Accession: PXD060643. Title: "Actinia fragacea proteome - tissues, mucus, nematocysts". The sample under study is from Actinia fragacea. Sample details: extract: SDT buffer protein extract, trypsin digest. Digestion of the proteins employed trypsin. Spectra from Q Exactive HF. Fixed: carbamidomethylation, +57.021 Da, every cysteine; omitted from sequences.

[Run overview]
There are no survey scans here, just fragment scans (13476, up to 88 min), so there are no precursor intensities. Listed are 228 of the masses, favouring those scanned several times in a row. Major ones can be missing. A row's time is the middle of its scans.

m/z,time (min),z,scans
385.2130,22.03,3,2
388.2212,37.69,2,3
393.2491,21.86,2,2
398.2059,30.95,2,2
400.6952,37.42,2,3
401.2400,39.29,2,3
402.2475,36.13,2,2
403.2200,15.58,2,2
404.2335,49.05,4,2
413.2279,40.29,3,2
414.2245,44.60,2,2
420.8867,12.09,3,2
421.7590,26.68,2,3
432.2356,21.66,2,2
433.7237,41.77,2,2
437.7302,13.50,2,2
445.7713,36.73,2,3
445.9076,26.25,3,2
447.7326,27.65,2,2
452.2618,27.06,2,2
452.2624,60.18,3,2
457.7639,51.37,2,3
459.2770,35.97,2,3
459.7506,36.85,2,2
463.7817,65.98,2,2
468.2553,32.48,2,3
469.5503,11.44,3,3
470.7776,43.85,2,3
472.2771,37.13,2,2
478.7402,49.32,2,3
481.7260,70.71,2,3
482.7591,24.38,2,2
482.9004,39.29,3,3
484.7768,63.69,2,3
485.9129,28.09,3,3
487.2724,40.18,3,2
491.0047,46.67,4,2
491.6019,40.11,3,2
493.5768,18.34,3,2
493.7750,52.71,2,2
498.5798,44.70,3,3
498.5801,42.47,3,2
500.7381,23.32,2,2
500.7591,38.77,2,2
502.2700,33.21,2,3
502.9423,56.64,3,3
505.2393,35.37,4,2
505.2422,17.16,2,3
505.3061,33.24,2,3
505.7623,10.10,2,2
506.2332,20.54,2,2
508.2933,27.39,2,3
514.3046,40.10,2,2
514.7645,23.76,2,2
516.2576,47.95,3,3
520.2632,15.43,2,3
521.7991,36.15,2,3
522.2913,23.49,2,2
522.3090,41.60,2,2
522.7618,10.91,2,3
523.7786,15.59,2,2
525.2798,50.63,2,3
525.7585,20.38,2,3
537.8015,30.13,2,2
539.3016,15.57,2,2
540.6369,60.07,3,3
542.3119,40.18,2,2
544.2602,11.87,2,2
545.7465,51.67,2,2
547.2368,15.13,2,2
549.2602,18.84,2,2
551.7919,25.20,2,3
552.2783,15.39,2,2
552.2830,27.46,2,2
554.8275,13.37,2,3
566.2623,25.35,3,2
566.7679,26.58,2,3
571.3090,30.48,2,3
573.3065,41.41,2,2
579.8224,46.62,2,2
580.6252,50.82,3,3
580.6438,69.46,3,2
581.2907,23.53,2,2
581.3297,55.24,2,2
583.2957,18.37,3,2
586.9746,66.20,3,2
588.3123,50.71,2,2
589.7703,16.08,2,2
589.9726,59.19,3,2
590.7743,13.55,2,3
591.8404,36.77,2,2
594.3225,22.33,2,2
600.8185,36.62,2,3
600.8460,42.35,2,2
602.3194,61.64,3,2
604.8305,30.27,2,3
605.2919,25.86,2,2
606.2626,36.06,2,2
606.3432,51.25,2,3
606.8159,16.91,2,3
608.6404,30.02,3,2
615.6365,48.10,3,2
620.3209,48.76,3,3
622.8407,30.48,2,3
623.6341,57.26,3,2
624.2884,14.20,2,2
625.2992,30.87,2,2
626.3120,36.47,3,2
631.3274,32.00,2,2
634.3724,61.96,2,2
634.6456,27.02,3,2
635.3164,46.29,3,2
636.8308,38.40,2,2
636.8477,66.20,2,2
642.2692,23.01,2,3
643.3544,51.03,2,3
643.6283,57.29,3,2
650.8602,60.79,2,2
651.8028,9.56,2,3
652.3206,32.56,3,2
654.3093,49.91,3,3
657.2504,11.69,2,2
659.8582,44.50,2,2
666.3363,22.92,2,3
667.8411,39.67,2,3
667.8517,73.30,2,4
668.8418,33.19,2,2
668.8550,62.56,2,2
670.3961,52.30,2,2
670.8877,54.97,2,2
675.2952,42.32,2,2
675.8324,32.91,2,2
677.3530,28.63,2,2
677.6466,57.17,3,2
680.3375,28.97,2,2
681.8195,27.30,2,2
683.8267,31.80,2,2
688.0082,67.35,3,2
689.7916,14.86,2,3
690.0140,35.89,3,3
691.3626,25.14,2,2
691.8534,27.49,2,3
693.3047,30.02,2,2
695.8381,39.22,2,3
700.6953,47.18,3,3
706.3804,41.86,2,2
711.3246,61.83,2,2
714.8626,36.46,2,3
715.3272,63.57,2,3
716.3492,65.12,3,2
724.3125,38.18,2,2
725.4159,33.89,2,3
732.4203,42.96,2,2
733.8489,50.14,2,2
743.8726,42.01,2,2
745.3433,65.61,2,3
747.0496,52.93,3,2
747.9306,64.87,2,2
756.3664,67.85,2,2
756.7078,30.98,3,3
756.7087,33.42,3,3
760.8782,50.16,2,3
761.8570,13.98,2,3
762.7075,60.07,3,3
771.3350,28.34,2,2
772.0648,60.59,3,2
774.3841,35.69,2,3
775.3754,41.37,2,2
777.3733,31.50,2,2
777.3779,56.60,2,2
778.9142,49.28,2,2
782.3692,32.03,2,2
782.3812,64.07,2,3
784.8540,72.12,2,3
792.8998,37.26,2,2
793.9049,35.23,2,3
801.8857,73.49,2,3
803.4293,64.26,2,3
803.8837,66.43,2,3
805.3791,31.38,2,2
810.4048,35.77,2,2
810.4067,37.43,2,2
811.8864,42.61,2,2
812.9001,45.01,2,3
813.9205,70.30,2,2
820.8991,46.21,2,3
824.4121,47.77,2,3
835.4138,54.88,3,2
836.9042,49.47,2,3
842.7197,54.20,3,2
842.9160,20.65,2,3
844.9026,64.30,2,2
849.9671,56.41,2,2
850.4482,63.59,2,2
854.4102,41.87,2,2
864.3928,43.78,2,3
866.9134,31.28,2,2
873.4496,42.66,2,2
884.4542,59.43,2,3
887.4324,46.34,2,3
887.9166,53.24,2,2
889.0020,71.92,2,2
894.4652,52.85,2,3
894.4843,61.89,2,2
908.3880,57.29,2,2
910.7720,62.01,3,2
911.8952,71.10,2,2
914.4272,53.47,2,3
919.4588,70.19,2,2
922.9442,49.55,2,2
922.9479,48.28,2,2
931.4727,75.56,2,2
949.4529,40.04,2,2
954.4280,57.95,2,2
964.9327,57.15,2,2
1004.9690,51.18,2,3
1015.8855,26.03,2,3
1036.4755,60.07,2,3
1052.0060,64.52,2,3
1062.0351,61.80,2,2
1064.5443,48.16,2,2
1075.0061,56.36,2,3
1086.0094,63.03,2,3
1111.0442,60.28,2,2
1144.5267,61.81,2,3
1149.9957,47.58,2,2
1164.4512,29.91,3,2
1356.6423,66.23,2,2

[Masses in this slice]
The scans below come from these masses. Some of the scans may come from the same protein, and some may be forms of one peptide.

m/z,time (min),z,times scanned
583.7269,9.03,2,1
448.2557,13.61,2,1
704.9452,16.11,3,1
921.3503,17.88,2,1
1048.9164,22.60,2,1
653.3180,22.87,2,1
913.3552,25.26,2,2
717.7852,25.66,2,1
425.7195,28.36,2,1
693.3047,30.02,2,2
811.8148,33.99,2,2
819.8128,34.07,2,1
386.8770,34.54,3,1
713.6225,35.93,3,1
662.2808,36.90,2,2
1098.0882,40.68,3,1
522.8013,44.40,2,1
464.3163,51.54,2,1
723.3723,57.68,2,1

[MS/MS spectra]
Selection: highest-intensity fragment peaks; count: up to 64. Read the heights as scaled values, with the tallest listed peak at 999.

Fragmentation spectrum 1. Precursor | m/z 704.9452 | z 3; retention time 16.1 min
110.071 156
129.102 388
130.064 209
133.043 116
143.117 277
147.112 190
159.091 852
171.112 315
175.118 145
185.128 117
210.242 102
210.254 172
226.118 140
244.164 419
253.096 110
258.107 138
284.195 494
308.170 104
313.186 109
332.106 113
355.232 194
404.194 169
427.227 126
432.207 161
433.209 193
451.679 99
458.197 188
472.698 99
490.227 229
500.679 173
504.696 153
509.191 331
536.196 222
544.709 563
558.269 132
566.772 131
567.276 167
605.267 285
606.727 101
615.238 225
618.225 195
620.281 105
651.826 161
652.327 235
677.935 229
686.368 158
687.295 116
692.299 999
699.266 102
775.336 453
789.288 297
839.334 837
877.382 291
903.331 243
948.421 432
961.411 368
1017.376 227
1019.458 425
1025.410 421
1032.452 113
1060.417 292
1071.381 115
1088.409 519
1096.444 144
Possible peptides:
1. DRGECGNNNAWM[Oxidation]SSNCPK | high, 99%
Marked peaks: 129.102 [y1-H2O]; 133.043 [imm. C(cam)]; 147.112 [y1]; 159.091 [imm. W]; 244.164 [y2]; 404.194 [y3]; 458.197 [b4]; 500.679 [b9-NH3++]; 504.696 [y8-NH3++]; 509.191 [b9++]; 536.196 [b10-NH3++]; 544.709 [b10++]; 605.267 [y5]; 618.225 [b5]; 692.299 [y6]; 699.266 [p-NH3+++]; 775.336 [y7-CH4SO]; 789.288 [b7]; 839.334 [y7]; 903.331 [b8]; 961.411 [y8-CH4SO]; 1017.376 [b9]; 1025.410 [y8]; 1032.452 [y9-CH4SO]; 1060.417 [a10]; 1071.381 [b10-NH3]; 1088.409 [b10]; 1096.444 [y9]

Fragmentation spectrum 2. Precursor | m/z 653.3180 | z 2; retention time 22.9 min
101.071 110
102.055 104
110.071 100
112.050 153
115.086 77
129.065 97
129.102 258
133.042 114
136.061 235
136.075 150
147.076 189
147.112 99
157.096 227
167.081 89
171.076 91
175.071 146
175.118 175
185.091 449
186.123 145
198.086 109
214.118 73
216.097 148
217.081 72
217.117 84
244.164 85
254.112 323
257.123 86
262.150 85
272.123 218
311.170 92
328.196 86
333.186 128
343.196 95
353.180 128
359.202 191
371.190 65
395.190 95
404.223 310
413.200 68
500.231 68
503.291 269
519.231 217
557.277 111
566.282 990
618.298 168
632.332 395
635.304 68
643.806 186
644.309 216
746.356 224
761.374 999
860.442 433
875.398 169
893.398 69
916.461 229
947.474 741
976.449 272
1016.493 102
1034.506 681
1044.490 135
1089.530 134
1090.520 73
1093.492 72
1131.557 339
Possible peptides:
1. SSPSSVEEVAASR | high, 99%
Marked peaks: 102.055 [imm. E]; 147.076 [a2]; 157.096 [int(SP-CO)]; 167.081 [int(SP-H2O)]; 175.071 [b2]; 175.118 [y1]; 185.091 [int(SP)]; 254.112 [b3-H2O]; 262.150 [y2]; 272.123 [b3]; 333.186 [y3]; 371.190 [int(PSSV)]; 404.223 [y4]; 500.231 [int(PSSVE)]; 503.291 [y5]; 557.277 [y11-H2O++]; 566.282 [y11++]; 632.332 [y6]; 644.309 [p-H2O++]; 761.374 [y7]; 860.442 [y8]; 947.474 [y9]; 1016.493 [y10-H2O]; 1034.506 [y10]; 1131.557 [y11]

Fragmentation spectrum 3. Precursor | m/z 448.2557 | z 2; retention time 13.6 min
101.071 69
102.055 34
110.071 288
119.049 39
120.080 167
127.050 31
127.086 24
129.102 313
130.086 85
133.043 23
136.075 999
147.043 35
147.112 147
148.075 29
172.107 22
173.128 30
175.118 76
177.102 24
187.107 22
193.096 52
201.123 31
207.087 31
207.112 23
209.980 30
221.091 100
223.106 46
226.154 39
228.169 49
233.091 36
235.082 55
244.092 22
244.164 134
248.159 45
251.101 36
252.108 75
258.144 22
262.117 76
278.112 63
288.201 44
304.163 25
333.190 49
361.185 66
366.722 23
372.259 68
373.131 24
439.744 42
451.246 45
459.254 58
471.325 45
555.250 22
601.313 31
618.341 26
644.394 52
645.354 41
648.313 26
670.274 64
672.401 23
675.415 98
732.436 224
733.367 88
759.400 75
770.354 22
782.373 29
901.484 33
Possible peptides:
1. YGGFVKPK | high, 99%
Marked peaks: 120.080 [imm. F]; 129.102 [y1-H2O]; 130.086 [y1-NH3]; 136.075 [imm. Y]; 147.112 [y1]; 193.096 [a2]; 221.091 [b2]; 226.154 [y2-H2O]; 228.169 [int(VK)]; 244.164 [y2]; 262.117 [int(GGF)]; 278.112 [b3]; 304.163 [int(GFV)]; 361.185 [int(GGFV)]; 366.722 [y7++]; 372.259 [y3]; 439.744 [p-NH3++]; 471.325 [y4]; 675.415 [y6]; 732.436 [y7]

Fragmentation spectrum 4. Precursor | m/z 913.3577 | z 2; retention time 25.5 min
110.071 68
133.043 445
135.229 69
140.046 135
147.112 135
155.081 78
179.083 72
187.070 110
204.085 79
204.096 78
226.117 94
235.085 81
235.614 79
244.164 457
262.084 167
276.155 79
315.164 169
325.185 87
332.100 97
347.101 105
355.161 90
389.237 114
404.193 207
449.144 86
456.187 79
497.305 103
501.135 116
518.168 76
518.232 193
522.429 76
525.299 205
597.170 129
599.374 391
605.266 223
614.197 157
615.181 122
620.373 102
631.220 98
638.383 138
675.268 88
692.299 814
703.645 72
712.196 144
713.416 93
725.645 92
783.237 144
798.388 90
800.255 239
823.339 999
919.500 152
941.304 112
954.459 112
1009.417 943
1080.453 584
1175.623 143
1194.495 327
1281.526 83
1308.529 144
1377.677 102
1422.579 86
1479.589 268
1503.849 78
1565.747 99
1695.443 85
Relative to scan 1, this peptide measures about 287.11 Da lighter. The peaks in common include that scan's y1, y2, y3, y5 and y6.
Possible peptides:
1. GECGNNNAWMSSNCPK | high, 99%
Marked peaks: 133.043 [imm. C(cam)]; 147.112 [y1]; 187.070 [b2]; 244.164 [y2]; 332.100 [int(CGN)]; 347.101 [b3]; 404.193 [y3]; 449.144 [int(SSNC)]; 501.135 [b5-NH3]; 518.168 [b5]; 518.232 [y4]; 605.266 [y5]; 614.197 [b6-H2O]; 615.181 [b6-NH3]; 675.268 [y6-NH3]; 692.299 [y6]; 800.255 [b8-NH3]; 823.339 [y7]; 1009.417 [y8]; 1080.453 [y9]; 1194.495 [y10]; 1308.529 [y11]; 1422.579 [y12]; 1479.589 [y13]

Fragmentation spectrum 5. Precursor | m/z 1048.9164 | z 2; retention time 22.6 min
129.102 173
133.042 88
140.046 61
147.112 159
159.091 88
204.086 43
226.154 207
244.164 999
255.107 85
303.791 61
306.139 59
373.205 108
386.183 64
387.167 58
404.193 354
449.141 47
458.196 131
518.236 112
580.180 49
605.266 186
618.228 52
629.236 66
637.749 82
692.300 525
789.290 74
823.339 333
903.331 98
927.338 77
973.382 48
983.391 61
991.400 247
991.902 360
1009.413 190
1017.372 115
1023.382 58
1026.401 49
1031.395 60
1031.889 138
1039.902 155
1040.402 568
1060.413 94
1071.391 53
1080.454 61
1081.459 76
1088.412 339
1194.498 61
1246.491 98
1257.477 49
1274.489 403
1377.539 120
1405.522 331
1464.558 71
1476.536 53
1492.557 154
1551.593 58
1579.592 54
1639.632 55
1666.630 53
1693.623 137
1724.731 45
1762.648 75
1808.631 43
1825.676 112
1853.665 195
Against scan 1, the neutral mass is about 16.00 Da lighter. Shared peaks include scan 1's b8, b9, b10, y1, y2, y3, y5 and y6. Moved by the same mass: scan 1's y7 to 823.339, y8 to 1009.413, y9 to 1080.454.
Possible peptides:
1. DRGECGNNNAWMSSNCPK | high, 99%
Marked peaks: 129.102 [y1-H2O]; 133.042 [imm. C(cam)]; 147.112 [y1]; 159.091 [imm. W]; 226.154 [y2-H2O]; 244.164 [y2]; 255.107 [b2-NH3]; 386.183 [y3-H2O]; 387.167 [y3-NH3]; 404.193 [y3]; 449.141 [int(SSNC)]; 458.196 [b4]; 518.236 [y4]; 605.266 [y5]; 618.228 [b5]; 629.236 [b11-NH3++]; 637.749 [b11++]; 692.300 [y6]; 789.290 [b7]; 823.339 [y7]; 903.331 [b8]; 927.338 [b16++]; 991.400 [y17++]; 991.902 [y17++ 13C]; 1009.413 [y8]; 1017.372 [b9]; 1039.902 [p-H2O++]; 1040.402 [p-NH3++]; 1060.413 [a10]; 1071.391 [b10-NH3]; 1080.454 [y9]; 1081.459 [y9 13C]; 1088.412 [b10]; 1194.498 [y10]; 1246.491 [a11]; 1274.489 [b11]; 1377.539 [a12]; 1405.522 [b12]; 1464.558 [a13]; 1492.557 [b13]; 1551.593 [a14]; 1579.592 [b14]; 1639.632 [y14]; 1693.623 [b15]; 1825.676 [a16]; 1853.665 [b16]

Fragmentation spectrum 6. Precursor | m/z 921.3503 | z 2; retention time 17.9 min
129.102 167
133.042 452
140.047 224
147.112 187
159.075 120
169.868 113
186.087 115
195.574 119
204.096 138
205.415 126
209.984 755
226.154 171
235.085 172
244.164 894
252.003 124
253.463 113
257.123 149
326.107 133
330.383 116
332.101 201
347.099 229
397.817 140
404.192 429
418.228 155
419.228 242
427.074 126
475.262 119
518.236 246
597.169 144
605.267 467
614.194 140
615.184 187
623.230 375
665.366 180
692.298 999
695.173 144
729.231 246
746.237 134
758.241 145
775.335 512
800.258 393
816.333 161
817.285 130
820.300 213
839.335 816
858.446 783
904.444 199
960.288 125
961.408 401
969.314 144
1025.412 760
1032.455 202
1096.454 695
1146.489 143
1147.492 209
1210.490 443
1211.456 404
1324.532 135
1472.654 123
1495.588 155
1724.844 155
Relative to scan 4, this peptide measures about 15.99 Da heavier. Recurring here: that scan's b3, y1, y2, y3, y4, y5 and y6. Moved by the same mass: that scan's y7 to 839.335, y8 to 1025.412, y9 to 1096.454, y10 to 1210.490, y11 to 1324.532.
Possible peptides:
1. GECGNNNAWM[Oxidation]SSNCPK | high, 99%
Marked peaks: 129.102 [y1-H2O]; 133.042 [imm. C(cam)]; 147.112 [y1]; 159.075 [a2]; 186.087 [int(NA)]; 226.154 [y2-H2O]; 244.164 [y2]; 332.101 [int(CGN)]; 347.099 [b3]; 404.192 [y3]; 518.236 [y4]; 605.267 [y5]; 614.194 [b6-H2O]; 615.184 [b6-NH3]; 692.298 [y6]; 775.335 [y7-CH4SO]; 800.258 [b8-NH3]; 817.285 [b8]; 839.335 [y7]; 961.408 [y8-CH4SO]; 1025.412 [y8]; 1032.455 [y9-CH4SO]; 1096.454 [y9]; 1146.489 [y10-CH4SO]; 1210.490 [y10]; 1324.532 [y11]; 1495.588 [y13]

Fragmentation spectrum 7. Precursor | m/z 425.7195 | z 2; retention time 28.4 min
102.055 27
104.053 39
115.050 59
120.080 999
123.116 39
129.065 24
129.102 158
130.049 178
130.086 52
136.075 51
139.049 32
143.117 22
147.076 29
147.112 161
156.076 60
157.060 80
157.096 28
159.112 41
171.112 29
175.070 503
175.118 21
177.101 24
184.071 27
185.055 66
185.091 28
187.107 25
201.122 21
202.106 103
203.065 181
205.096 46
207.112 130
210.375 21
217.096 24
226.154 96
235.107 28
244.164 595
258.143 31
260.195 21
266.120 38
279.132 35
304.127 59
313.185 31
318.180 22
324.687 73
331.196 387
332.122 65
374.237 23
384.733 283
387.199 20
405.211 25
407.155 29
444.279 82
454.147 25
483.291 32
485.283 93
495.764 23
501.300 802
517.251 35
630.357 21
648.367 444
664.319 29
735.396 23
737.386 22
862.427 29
Possible peptides:
1. DSFGISPK | high, 99%
Marked peaks: 120.080 [imm. F]; 129.102 [y1-H2O]; 130.086 [y1-NH3]; 143.117 [int(GI-CO)]; 147.112 [y1]; 157.096 [int(SP-CO)]; 171.112 [int(GI)]; 175.070 [a2]; 177.101 [int(FG-CO)]; 185.055 [b2-H2O]; 185.091 [int(SP)]; 201.122 [int(IS)]; 203.065 [b2]; 205.096 [int(FG)]; 207.112 [int(SF-CO)]; 217.096 [int(SF-H2O)]; 226.154 [y2-H2O]; 235.107 [int(SF)]; 244.164 [y2]; 258.143 [int(GIS)]; 313.185 [y3-H2O]; 318.180 [int(FGI)]; 324.687 [y6++]; 331.196 [y3]; 332.122 [b3-H2O]; 405.211 [int(SFGI)]; 407.155 [b4]; 444.279 [y4]; 483.291 [y5-H2O]; 501.300 [y5]; 630.357 [y6-H2O]; 648.367 [y6]; 735.396 [y7]

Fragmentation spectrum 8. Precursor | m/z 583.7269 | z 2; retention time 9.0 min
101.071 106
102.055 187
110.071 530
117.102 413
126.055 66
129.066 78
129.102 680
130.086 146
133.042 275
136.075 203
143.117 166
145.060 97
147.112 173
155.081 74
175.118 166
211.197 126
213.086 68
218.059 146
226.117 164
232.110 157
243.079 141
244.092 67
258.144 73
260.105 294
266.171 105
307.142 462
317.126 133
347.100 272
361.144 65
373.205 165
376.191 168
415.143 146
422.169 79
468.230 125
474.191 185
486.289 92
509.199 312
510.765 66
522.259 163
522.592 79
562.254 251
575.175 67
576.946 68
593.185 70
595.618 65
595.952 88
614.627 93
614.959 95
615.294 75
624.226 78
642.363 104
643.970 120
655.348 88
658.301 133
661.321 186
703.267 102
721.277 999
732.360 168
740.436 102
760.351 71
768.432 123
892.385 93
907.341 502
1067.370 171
Possible peptides:
1. VCGEPDSDCK | high, 99%
Marked peaks: 102.055 [imm. E]; 129.102 [y1-H2O]; 130.086 [y1-NH3]; 133.042 [imm. C(cam)]; 147.112 [y1]; 232.110 [a2]; 260.105 [b2]; 307.142 [y2]; 317.126 [b3]; 347.100 [int(CGE)]; 361.144 [y6++]; 415.143 [int(PDSD)]; 422.169 [y3]; 509.199 [y4]; 575.175 [int(PDSDC)]; 624.226 [y5]; 703.267 [y6-H2O]; 721.277 [y6]; 907.341 [y8]; 1067.370 [y9]

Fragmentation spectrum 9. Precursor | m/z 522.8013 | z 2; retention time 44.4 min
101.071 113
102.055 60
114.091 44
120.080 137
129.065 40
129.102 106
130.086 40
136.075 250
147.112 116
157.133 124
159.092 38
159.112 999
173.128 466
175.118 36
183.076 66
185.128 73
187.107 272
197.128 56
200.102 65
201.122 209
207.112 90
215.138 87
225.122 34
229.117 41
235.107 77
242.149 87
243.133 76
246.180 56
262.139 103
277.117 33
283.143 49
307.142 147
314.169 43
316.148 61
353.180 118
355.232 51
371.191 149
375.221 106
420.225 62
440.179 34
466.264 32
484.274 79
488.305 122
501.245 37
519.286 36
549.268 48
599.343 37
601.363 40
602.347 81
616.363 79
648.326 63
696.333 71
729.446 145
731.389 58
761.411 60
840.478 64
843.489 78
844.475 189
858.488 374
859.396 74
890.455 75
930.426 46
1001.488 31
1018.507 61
Possible peptides:
1. SVELQLLDK | high, 99%
Marked peaks: 101.071 [imm. Q]; 102.055 [imm. E]; 129.102 [y1-H2O]; 130.086 [y1-NH3]; 147.112 [y1]; 159.112 [a2]; 187.107 [b2]; 262.139 [y2]; 316.148 [b3]; 353.180 [int(ELQ-H2O)]; 355.232 [int(LQL)]; 371.191 [int(ELQ)]; 375.221 [y3]; 484.274 [int(ELQL)]; 488.305 [y4]; 599.343 [y5-NH3]; 616.363 [y5]; 729.446 [y6]; 840.478 [y7-H2O]; 858.488 [y7]
Likely co-fragmented peptide: AQSFIQELESERK, charge 3, m/z 522.27; its peaks: 200.102 [b2]; 519.286 [y4]; 648.326 [y5]; 761.411 [y6]; 890.455 [y7]; 1018.507 [y8]

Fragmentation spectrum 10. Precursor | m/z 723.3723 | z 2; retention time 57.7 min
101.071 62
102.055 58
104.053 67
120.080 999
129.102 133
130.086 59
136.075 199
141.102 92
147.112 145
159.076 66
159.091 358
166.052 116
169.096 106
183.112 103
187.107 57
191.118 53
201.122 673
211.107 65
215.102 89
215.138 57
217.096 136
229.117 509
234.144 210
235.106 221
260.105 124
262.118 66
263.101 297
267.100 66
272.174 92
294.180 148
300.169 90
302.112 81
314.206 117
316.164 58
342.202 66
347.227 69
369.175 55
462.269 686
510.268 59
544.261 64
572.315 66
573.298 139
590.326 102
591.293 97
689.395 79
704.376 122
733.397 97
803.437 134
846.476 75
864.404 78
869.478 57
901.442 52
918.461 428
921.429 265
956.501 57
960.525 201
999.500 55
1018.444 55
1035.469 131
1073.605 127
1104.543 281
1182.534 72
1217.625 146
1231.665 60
Possible peptides:
1. EVLWDNVQPAFK | high, 99%
Marked peaks: 101.071 [imm. Q]; 102.055 [a1]; 120.080 [imm. F]; 129.102 [y1-H2O]; 130.086 [y1-NH3]; 141.102 [int(PA-CO)]; 147.112 [y1]; 159.091 [imm. W]; 169.096 [int(PA)]; 201.122 [a2]; 211.107 [b2-H2O]; 229.117 [b2]; 272.174 [int(LW-CO)]; 294.180 [y2]; 300.169 [int(LW)]; 302.112 [int(WD)]; 314.206 [a3]; 316.164 [int(PAF)]; 342.202 [b3]; 462.269 [y4]; 510.268 [b4-H2O]; 544.261 [y9-NH3++]; 573.298 [y5-NH3]; 590.326 [y5]; 689.395 [y6]; 803.437 [y7]; 901.442 [y8-NH3]; 918.461 [y8]; 1104.543 [y9]; 1217.625 [y10]

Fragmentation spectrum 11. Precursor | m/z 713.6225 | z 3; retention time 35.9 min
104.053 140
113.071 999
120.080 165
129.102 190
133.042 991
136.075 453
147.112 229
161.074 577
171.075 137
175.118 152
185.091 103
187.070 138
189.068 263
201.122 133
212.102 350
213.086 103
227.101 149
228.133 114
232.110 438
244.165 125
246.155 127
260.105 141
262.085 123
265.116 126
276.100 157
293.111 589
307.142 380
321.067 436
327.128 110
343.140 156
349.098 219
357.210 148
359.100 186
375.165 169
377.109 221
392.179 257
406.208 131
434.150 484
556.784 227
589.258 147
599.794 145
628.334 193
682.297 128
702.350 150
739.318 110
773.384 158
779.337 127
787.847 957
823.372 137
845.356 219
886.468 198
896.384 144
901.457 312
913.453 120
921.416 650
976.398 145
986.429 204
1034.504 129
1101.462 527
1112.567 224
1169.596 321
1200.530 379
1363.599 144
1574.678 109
Possible peptides:
1. GMCTDPNYVDYCKEVCK | fairly high, 90%
Marked peaks: 104.053 [imm. M]; 129.102 [y1-H2O]; 133.042 [imm. C(cam)]; 136.075 [imm. Y]; 147.112 [y1]; 161.074 [a2]; 189.068 [b2]; 307.142 [y2]; 327.128 [int(DPN)]; 349.098 [b3]; 357.210 [int(KEV)]; 359.100 [int(CTD-H2O)]; 375.165 [int(PNY)]; 377.109 [int(CTD)]; 406.208 [y3]; 589.258 [int(PNYVD)]; 682.297 [y10++]; 739.318 [y11++]; 779.337 [y12-NH3++]; 787.847 [y12++]; 823.372 [y6]; 845.356 [y13++]; 986.429 [y7]; 1101.462 [y8]; 1200.530 [y9]; 1363.599 [y10]; 1574.678 [y12]

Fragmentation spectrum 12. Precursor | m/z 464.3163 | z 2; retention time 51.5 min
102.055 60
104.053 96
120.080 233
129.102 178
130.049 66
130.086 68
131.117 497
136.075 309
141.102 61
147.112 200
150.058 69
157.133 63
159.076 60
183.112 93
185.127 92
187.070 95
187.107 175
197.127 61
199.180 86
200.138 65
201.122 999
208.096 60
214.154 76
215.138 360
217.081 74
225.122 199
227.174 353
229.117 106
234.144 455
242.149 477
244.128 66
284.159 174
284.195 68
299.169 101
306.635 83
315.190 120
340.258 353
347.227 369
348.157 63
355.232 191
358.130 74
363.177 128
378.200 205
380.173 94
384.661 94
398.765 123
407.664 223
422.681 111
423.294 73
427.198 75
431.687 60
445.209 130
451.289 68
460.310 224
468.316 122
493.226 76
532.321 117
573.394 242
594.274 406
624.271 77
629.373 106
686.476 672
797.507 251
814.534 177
Possible peptides:
1. IQLLIISK | high, 99%
Marked peaks: 129.102 [y1-H2O]; 130.086 [y1-NH3]; 147.112 [y1]; 214.154 [a2]; 225.122 [b2-NH3]; 234.144 [y2]; 242.149 [b2]; 340.258 [int(LLI)]; 347.227 [y3]; 355.232 [b3]; 398.765 [y7-H2O++]; 451.289 [b4-NH3]; 460.310 [y4]; 468.316 [b4]; 573.394 [y5]; 686.476 [y6]; 797.507 [y7-NH3]; 814.534 [y7]

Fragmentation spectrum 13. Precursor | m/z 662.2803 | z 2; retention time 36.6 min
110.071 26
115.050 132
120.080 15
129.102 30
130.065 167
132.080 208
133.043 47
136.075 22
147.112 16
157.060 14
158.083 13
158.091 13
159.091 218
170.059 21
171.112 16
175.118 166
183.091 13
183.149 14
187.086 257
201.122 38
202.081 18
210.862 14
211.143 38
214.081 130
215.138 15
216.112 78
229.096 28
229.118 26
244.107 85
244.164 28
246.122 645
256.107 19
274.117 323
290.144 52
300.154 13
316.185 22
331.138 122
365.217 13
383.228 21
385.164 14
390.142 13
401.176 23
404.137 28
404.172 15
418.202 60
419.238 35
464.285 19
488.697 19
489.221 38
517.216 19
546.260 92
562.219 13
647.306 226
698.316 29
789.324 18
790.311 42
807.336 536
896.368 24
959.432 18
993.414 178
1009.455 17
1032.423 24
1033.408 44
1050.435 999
Possible peptides:
1. SWGWCTQQDR | high, 99%
Marked peaks: 133.043 [imm. C(cam)]; 158.091 [y1-NH3]; 159.091 [imm. W]; 175.118 [y1]; 216.112 [int(WG-CO)]; 244.107 [int(WG)]; 246.122 [a2]; 256.107 [b2-H2O]; 274.117 [b2]; 290.144 [y2]; 331.138 [b3]; 390.142 [int(CTQ)]; 401.176 [y3-NH3]; 404.137 [int(GWC)]; 404.172 [y6++]; 418.202 [y3]; 488.697 [y7-NH3++]; 489.221 [a4]; 517.216 [b4]; 546.260 [y4]; 647.306 [y5]; 789.324 [y6-H2O]; 790.311 [y6-NH3]; 807.336 [y6]; 993.414 [y7]; 1032.423 [y8-H2O]; 1033.408 [y8-NH3]; 1050.435 [y8]

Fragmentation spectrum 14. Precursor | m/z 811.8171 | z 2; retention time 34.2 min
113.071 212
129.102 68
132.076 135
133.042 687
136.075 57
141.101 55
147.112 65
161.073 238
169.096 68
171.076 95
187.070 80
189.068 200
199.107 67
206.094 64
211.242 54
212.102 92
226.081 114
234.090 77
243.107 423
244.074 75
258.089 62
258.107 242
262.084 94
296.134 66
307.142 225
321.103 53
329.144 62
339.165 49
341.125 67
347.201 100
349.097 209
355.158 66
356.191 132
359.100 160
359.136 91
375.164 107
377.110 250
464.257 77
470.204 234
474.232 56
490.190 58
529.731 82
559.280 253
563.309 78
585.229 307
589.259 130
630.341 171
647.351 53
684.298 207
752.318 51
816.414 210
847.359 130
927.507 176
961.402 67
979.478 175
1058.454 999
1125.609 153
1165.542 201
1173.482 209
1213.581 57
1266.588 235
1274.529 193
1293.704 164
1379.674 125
Against scan 11, this peptide measures about 516.23 Da lighter. Shared peaks include that scan's b2, b3, y1 and y2. Moved by the same mass: that scan's y7 to 470.204 (y3 here), y8 to 585.229 (y4 here), y9 to 684.298 (y5 here), y10 to 847.359 (y6 here), y12 to 1058.454 (y8 here).
Possible peptides:
1. GMCTDPNYVDYCK | high, 99%
Marked peaks: 129.102 [y1-H2O]; 133.042 [imm. C(cam)]; 136.075 [imm. Y]; 147.112 [y1]; 161.073 [a2]; 189.068 [b2]; 307.142 [y2]; 321.103 [a3]; 349.097 [b3]; 359.100 [int(CTD-H2O)]; 375.164 [int(PNY)]; 377.110 [int(CTD)]; 470.204 [y3]; 474.232 [int(PNYV)]; 490.190 [int(DPNY)]; 529.731 [y8++]; 585.229 [y4]; 589.259 [int(PNYVD)]; 684.298 [y5]; 752.318 [int(PNYVDY)]; 847.359 [y6]; 961.402 [y7]; 1058.454 [y8]; 1173.482 [y9]; 1274.529 [y10]

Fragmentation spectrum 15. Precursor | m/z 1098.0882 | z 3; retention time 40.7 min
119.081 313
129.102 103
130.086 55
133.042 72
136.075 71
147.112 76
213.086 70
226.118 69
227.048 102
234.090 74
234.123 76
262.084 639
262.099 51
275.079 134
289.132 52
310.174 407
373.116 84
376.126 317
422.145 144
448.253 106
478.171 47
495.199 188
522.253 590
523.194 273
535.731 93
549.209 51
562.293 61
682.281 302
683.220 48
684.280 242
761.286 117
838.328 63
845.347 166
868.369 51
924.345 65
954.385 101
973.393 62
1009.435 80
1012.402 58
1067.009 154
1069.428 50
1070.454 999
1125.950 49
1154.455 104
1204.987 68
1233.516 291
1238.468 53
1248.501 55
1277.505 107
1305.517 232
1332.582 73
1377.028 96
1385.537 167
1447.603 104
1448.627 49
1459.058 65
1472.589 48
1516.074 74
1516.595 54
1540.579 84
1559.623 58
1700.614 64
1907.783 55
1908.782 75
Possible peptides:
1. TCNFCGGSTGGGGGN[Deamidated]GDCKDVYPQYCPDYK | fairly high, 85%
Marked peaks: 129.102 [y1-H2O]; 130.086 [y1-NH3]; 133.042 [imm. C(cam)]; 136.075 [imm. Y]; 147.112 [y1]; 213.086 [int(PD)]; 226.118 [int(PQ)]; 234.090 [a2]; 262.084 [b2]; 275.079 [int(CN)]; 289.132 [int(CK)]; 310.174 [y2]; 373.116 [int(CPD)]; 376.126 [b3]; 422.145 [int(CNF)]; 495.199 [a4]; 522.253 [y4]; 523.194 [b4]; 535.731 [y8++]; 549.209 [int(PQYC)]; 682.281 [y5]; 683.220 [b5]; 761.286 [int(PQYCPD)]; 845.347 [y6]; 868.369 [y13++]; 954.385 [y15++]; 973.393 [y7]; 1070.454 [y8]; 1125.950 [y20++]; 1154.455 [y21++]; 1204.987 [y22++]; 1233.516 [y9]; 1248.501 [y23++]; 1305.517 [y25++]; 1332.582 [y10]; 1385.537 [y26++]; 1447.603 [y11]; 1459.058 [y27++]; 1516.074 [y28++]; 1907.783 [y15]; 1908.782 [y15 13C]

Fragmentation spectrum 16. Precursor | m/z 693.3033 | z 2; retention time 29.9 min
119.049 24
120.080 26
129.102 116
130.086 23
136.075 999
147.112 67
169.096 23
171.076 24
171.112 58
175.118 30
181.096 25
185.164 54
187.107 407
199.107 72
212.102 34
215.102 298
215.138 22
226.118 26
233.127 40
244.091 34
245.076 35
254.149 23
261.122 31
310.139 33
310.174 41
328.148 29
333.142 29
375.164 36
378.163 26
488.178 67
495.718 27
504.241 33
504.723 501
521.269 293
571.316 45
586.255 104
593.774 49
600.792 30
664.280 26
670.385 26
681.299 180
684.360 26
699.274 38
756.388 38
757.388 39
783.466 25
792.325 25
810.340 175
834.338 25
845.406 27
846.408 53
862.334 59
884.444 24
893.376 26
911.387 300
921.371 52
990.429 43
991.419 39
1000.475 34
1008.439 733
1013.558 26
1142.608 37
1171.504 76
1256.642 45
Possible peptides:
1. DVYPTECPNYK | high, 99%
Marked peaks: 129.102 [y1-H2O]; 130.086 [y1-NH3]; 136.075 [imm. Y]; 147.112 [y1]; 171.112 [int(PT-CO)]; 181.096 [int(PT-H2O)]; 187.107 [a2]; 199.107 [int(PT)]; 212.102 [int(PN)]; 215.102 [b2]; 233.127 [int(YP-CO)]; 261.122 [int(YP)]; 310.139 [int(PTE-H2O)]; 310.174 [y2]; 328.148 [int(PTE)]; 375.164 [int(PNY)]; 378.163 [b3]; 488.178 [int(PTEC)]; 495.718 [y8-H2O++]; 504.241 [y4-NH3]; 504.723 [y8++]; 521.269 [y4]; 586.255 [y9++]; 681.299 [y5]; 699.274 [int(PTECPN)]; 792.325 [y6-H2O]; 810.340 [y6]; 893.376 [y7-H2O]; 911.387 [y7]; 990.429 [y8-H2O]; 991.419 [y8-NH3]; 1008.439 [y8]; 1171.504 [y9]

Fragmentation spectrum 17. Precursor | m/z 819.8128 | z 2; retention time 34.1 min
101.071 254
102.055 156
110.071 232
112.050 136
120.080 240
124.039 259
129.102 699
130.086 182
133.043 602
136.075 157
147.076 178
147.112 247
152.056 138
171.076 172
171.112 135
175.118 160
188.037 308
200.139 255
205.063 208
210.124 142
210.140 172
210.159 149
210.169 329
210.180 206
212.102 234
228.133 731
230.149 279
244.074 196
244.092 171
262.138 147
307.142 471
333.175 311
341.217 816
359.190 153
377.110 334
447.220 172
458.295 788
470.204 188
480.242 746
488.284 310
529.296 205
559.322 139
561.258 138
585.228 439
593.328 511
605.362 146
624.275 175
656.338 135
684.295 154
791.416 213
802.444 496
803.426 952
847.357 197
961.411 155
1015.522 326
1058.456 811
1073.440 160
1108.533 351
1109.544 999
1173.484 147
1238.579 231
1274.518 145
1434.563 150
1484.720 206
Relative to scan 14, this peptide measures about 15.99 Da heavier. Recurring here: scan 14's y3, y4, y5, y6, y7, y8, y9 and y10. Shifted by that mass: scan 14's b2 to 205.063.
Possible peptides:
1. GM[Oxidation]CTDPNYVDYCK | high, 99%
Marked peaks: 129.102 [y1-H2O]; 130.086 [y1-NH3]; 133.043 [imm. C(cam)]; 136.075 [imm. Y]; 147.112 [y1]; 205.063 [b2]; 307.142 [y2]; 470.204 [y3]; 585.228 [y4]; 684.295 [y5]; 847.357 [y6]; 961.411 [y7]; 1058.456 [y8]; 1173.484 [y9]; 1274.518 [y10]; 1434.563 [y11]

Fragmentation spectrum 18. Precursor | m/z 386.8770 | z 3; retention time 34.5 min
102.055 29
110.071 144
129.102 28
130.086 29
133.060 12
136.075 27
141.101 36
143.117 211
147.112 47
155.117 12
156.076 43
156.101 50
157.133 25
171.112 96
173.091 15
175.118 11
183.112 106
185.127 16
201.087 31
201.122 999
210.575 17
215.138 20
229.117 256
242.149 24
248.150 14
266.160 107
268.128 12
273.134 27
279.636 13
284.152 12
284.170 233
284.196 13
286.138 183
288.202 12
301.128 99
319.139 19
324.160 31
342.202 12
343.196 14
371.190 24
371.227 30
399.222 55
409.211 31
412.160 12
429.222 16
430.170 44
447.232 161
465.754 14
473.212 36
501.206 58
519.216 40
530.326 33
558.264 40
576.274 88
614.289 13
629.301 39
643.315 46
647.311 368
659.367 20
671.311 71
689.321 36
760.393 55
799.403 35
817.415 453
Possible peptides:
1. IDIGIAEYHK | high, 99%
Marked peaks: 102.055 [imm. E]; 110.071 [imm. H]; 129.102 [y1-H2O]; 130.086 [y1-NH3]; 136.075 [imm. Y]; 143.117 [int(IG-CO)]; 147.112 [y1]; 157.133 [int(IA-CO)]; 171.112 [int(IG)]; 173.091 [int(AE-CO)]; 185.127 [int(IA)]; 201.087 [int(AE)]; 201.122 [a2]; 229.117 [b2]; 242.149 [int(GIA)]; 266.160 [y2-H2O]; 273.134 [int(YH-CO)]; 279.636 [y4-H2O++]; 284.170 [y2]; 284.196 [int(IGI)]; 286.138 [int(DIG)]; 301.128 [int(YH)]; 324.160 [y5++]; 342.202 [b3]; 371.190 [int(GIAE)]; 371.227 [a4]; 399.222 [b4]; 409.211 [y7++]; 412.160 [int(EYH-H2O)]; 429.222 [y3-H2O]; 430.170 [int(EYH)]; 447.232 [y3]; 465.754 [y8++]; 501.206 [int(AEYH)]; 558.264 [y4-H2O]; 576.274 [y4]; 629.301 [y5-H2O]; 647.311 [y5]; 760.393 [y6]; 799.403 [y7-H2O]; 817.415 [y7]

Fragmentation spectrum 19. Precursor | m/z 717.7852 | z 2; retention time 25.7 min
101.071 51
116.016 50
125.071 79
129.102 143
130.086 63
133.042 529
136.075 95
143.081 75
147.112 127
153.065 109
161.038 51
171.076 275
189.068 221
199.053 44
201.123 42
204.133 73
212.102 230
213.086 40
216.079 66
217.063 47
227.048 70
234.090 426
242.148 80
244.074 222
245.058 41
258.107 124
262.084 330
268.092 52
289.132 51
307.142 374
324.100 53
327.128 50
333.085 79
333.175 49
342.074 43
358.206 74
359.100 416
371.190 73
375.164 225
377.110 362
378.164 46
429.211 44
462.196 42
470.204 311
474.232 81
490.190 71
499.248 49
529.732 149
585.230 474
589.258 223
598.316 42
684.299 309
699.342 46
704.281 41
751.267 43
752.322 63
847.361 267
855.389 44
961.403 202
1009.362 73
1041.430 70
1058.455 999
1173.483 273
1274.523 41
Against scan 14, this peptide measures about 188.06 Da lighter. Recurring here: that scan's y4, y5, y6, y7, y8, y8++, y9 and y10.
Possible peptides:
1. CTDPNYVDYCK | high, 99%
Marked peaks: 129.102 [y1-H2O]; 130.086 [y1-NH3]; 133.042 [a1]; 136.075 [imm. Y]; 147.112 [y1]; 212.102 [int(PN)]; 213.086 [int(DP)]; 234.090 [a2]; 244.074 [b2-H2O]; 262.084 [b2]; 289.132 [y2-H2O]; 307.142 [y2]; 324.100 [int(YC)]; 327.128 [int(DPN)]; 359.100 [b3-H2O]; 375.164 [int(PNY)]; 377.110 [b3]; 378.164 [int(YVD)]; 470.204 [y3]; 474.232 [int(PNYV)]; 490.190 [int(DPNY)]; 529.732 [y8++]; 585.230 [y4]; 589.258 [int(PNYVD)]; 684.299 [y5]; 751.267 [b6]; 752.322 [int(PNYVDY)]; 847.361 [y6]; 961.403 [y7]; 1041.430 [y8-NH3]; 1058.455 [y8]; 1173.483 [y9]; 1274.523 [y10]

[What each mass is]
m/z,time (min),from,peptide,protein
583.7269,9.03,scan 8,VCGEPDSDCK,Metalloendopeptidase (A0A6P8HBG8)
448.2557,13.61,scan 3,YGGFVKPK,Tubulin-folding cofactor B-like (A0A6P8HHQ1)
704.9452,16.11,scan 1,DRGECGNNNAWM[Oxidation]SSNCPK,Metalloendopeptidase (A0A6P8HBG8)
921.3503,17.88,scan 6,GECGNNNAWM[Oxidation]SSNCPK,Metalloendopeptidase (A0A6P8HBG8)
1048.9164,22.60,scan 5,DRGECGNNNAWMSSNCPK,Metalloendopeptidase (A0A6P8HBG8)
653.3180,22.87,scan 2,SSPSSVEEVAASR,Metalloendopeptidase (A0A6P8HBG8)
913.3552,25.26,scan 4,GECGNNNAWMSSNCPK,Metalloendopeptidase (A0A6P8HBG8)
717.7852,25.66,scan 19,CTDPNYVDYCK,Metalloendopeptidase (A0A6P8HBG8)
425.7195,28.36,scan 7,DSFGISPK,Protein disulfide-isomerase (A0A6P8I7L6)
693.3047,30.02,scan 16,DVYPTECPNYK,Metalloendopeptidase (A0A6P8HBG8)
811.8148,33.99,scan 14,GMCTDPNYVDYCK,Metalloendopeptidase (A0A6P8HBG8)
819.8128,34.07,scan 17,GM[Oxidation]CTDPNYVDYCK,Metalloendopeptidase (A0A6P8HBG8)
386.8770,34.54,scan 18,IDIGIAEYHK,Metalloendopeptidase (A0A6P8HBG8)
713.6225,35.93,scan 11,GMCTDPNYVDYCKEVCK,Metalloendopeptidase (A0A6P8HBG8)
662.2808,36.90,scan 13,SWGWCTQQDR,Metalloendopeptidase (A0A6P8HBG8)
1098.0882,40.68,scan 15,TCNFCGGSTGGGGGN[Deamidated]GDCKDVYPQYCPDYK,Metalloendopeptidase (A0A6P8HBG8)
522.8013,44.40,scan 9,SVELQLLDK,Tubulin-folding cofactor B-like (A0A6P8HHQ1)
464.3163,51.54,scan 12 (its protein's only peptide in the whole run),IQLLIISK,Uncharacterized protein LOC116307463 (A0A6P8J9S9) (rests on one peptide)
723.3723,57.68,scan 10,EVLWDNVQPAFK,Metalloendopeptidase (A0A6P8HBG8)

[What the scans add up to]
- Scans 1, 2, 4, 5, 6, 8, 10, 11, 13, 14, 15, 16, 17, 18 and 19: 12 peptides of Metalloendopeptidase (LOC116290089, A0A6P8HBG8, Actinia tenebrosa). These scans cover residues 47-59, 118-127, 202-213, 322-339, 343-352, 517-537, 548-577 and 580-596 of its 602 residues.
- Scans 3 and 9: 2 peptides of Tubulin-folding cofactor B-like (LOC116292712, A0A6P8HHQ1, Actinia tenebrosa). These scans cover residues 50-58 and 219-226 of its 245 residues.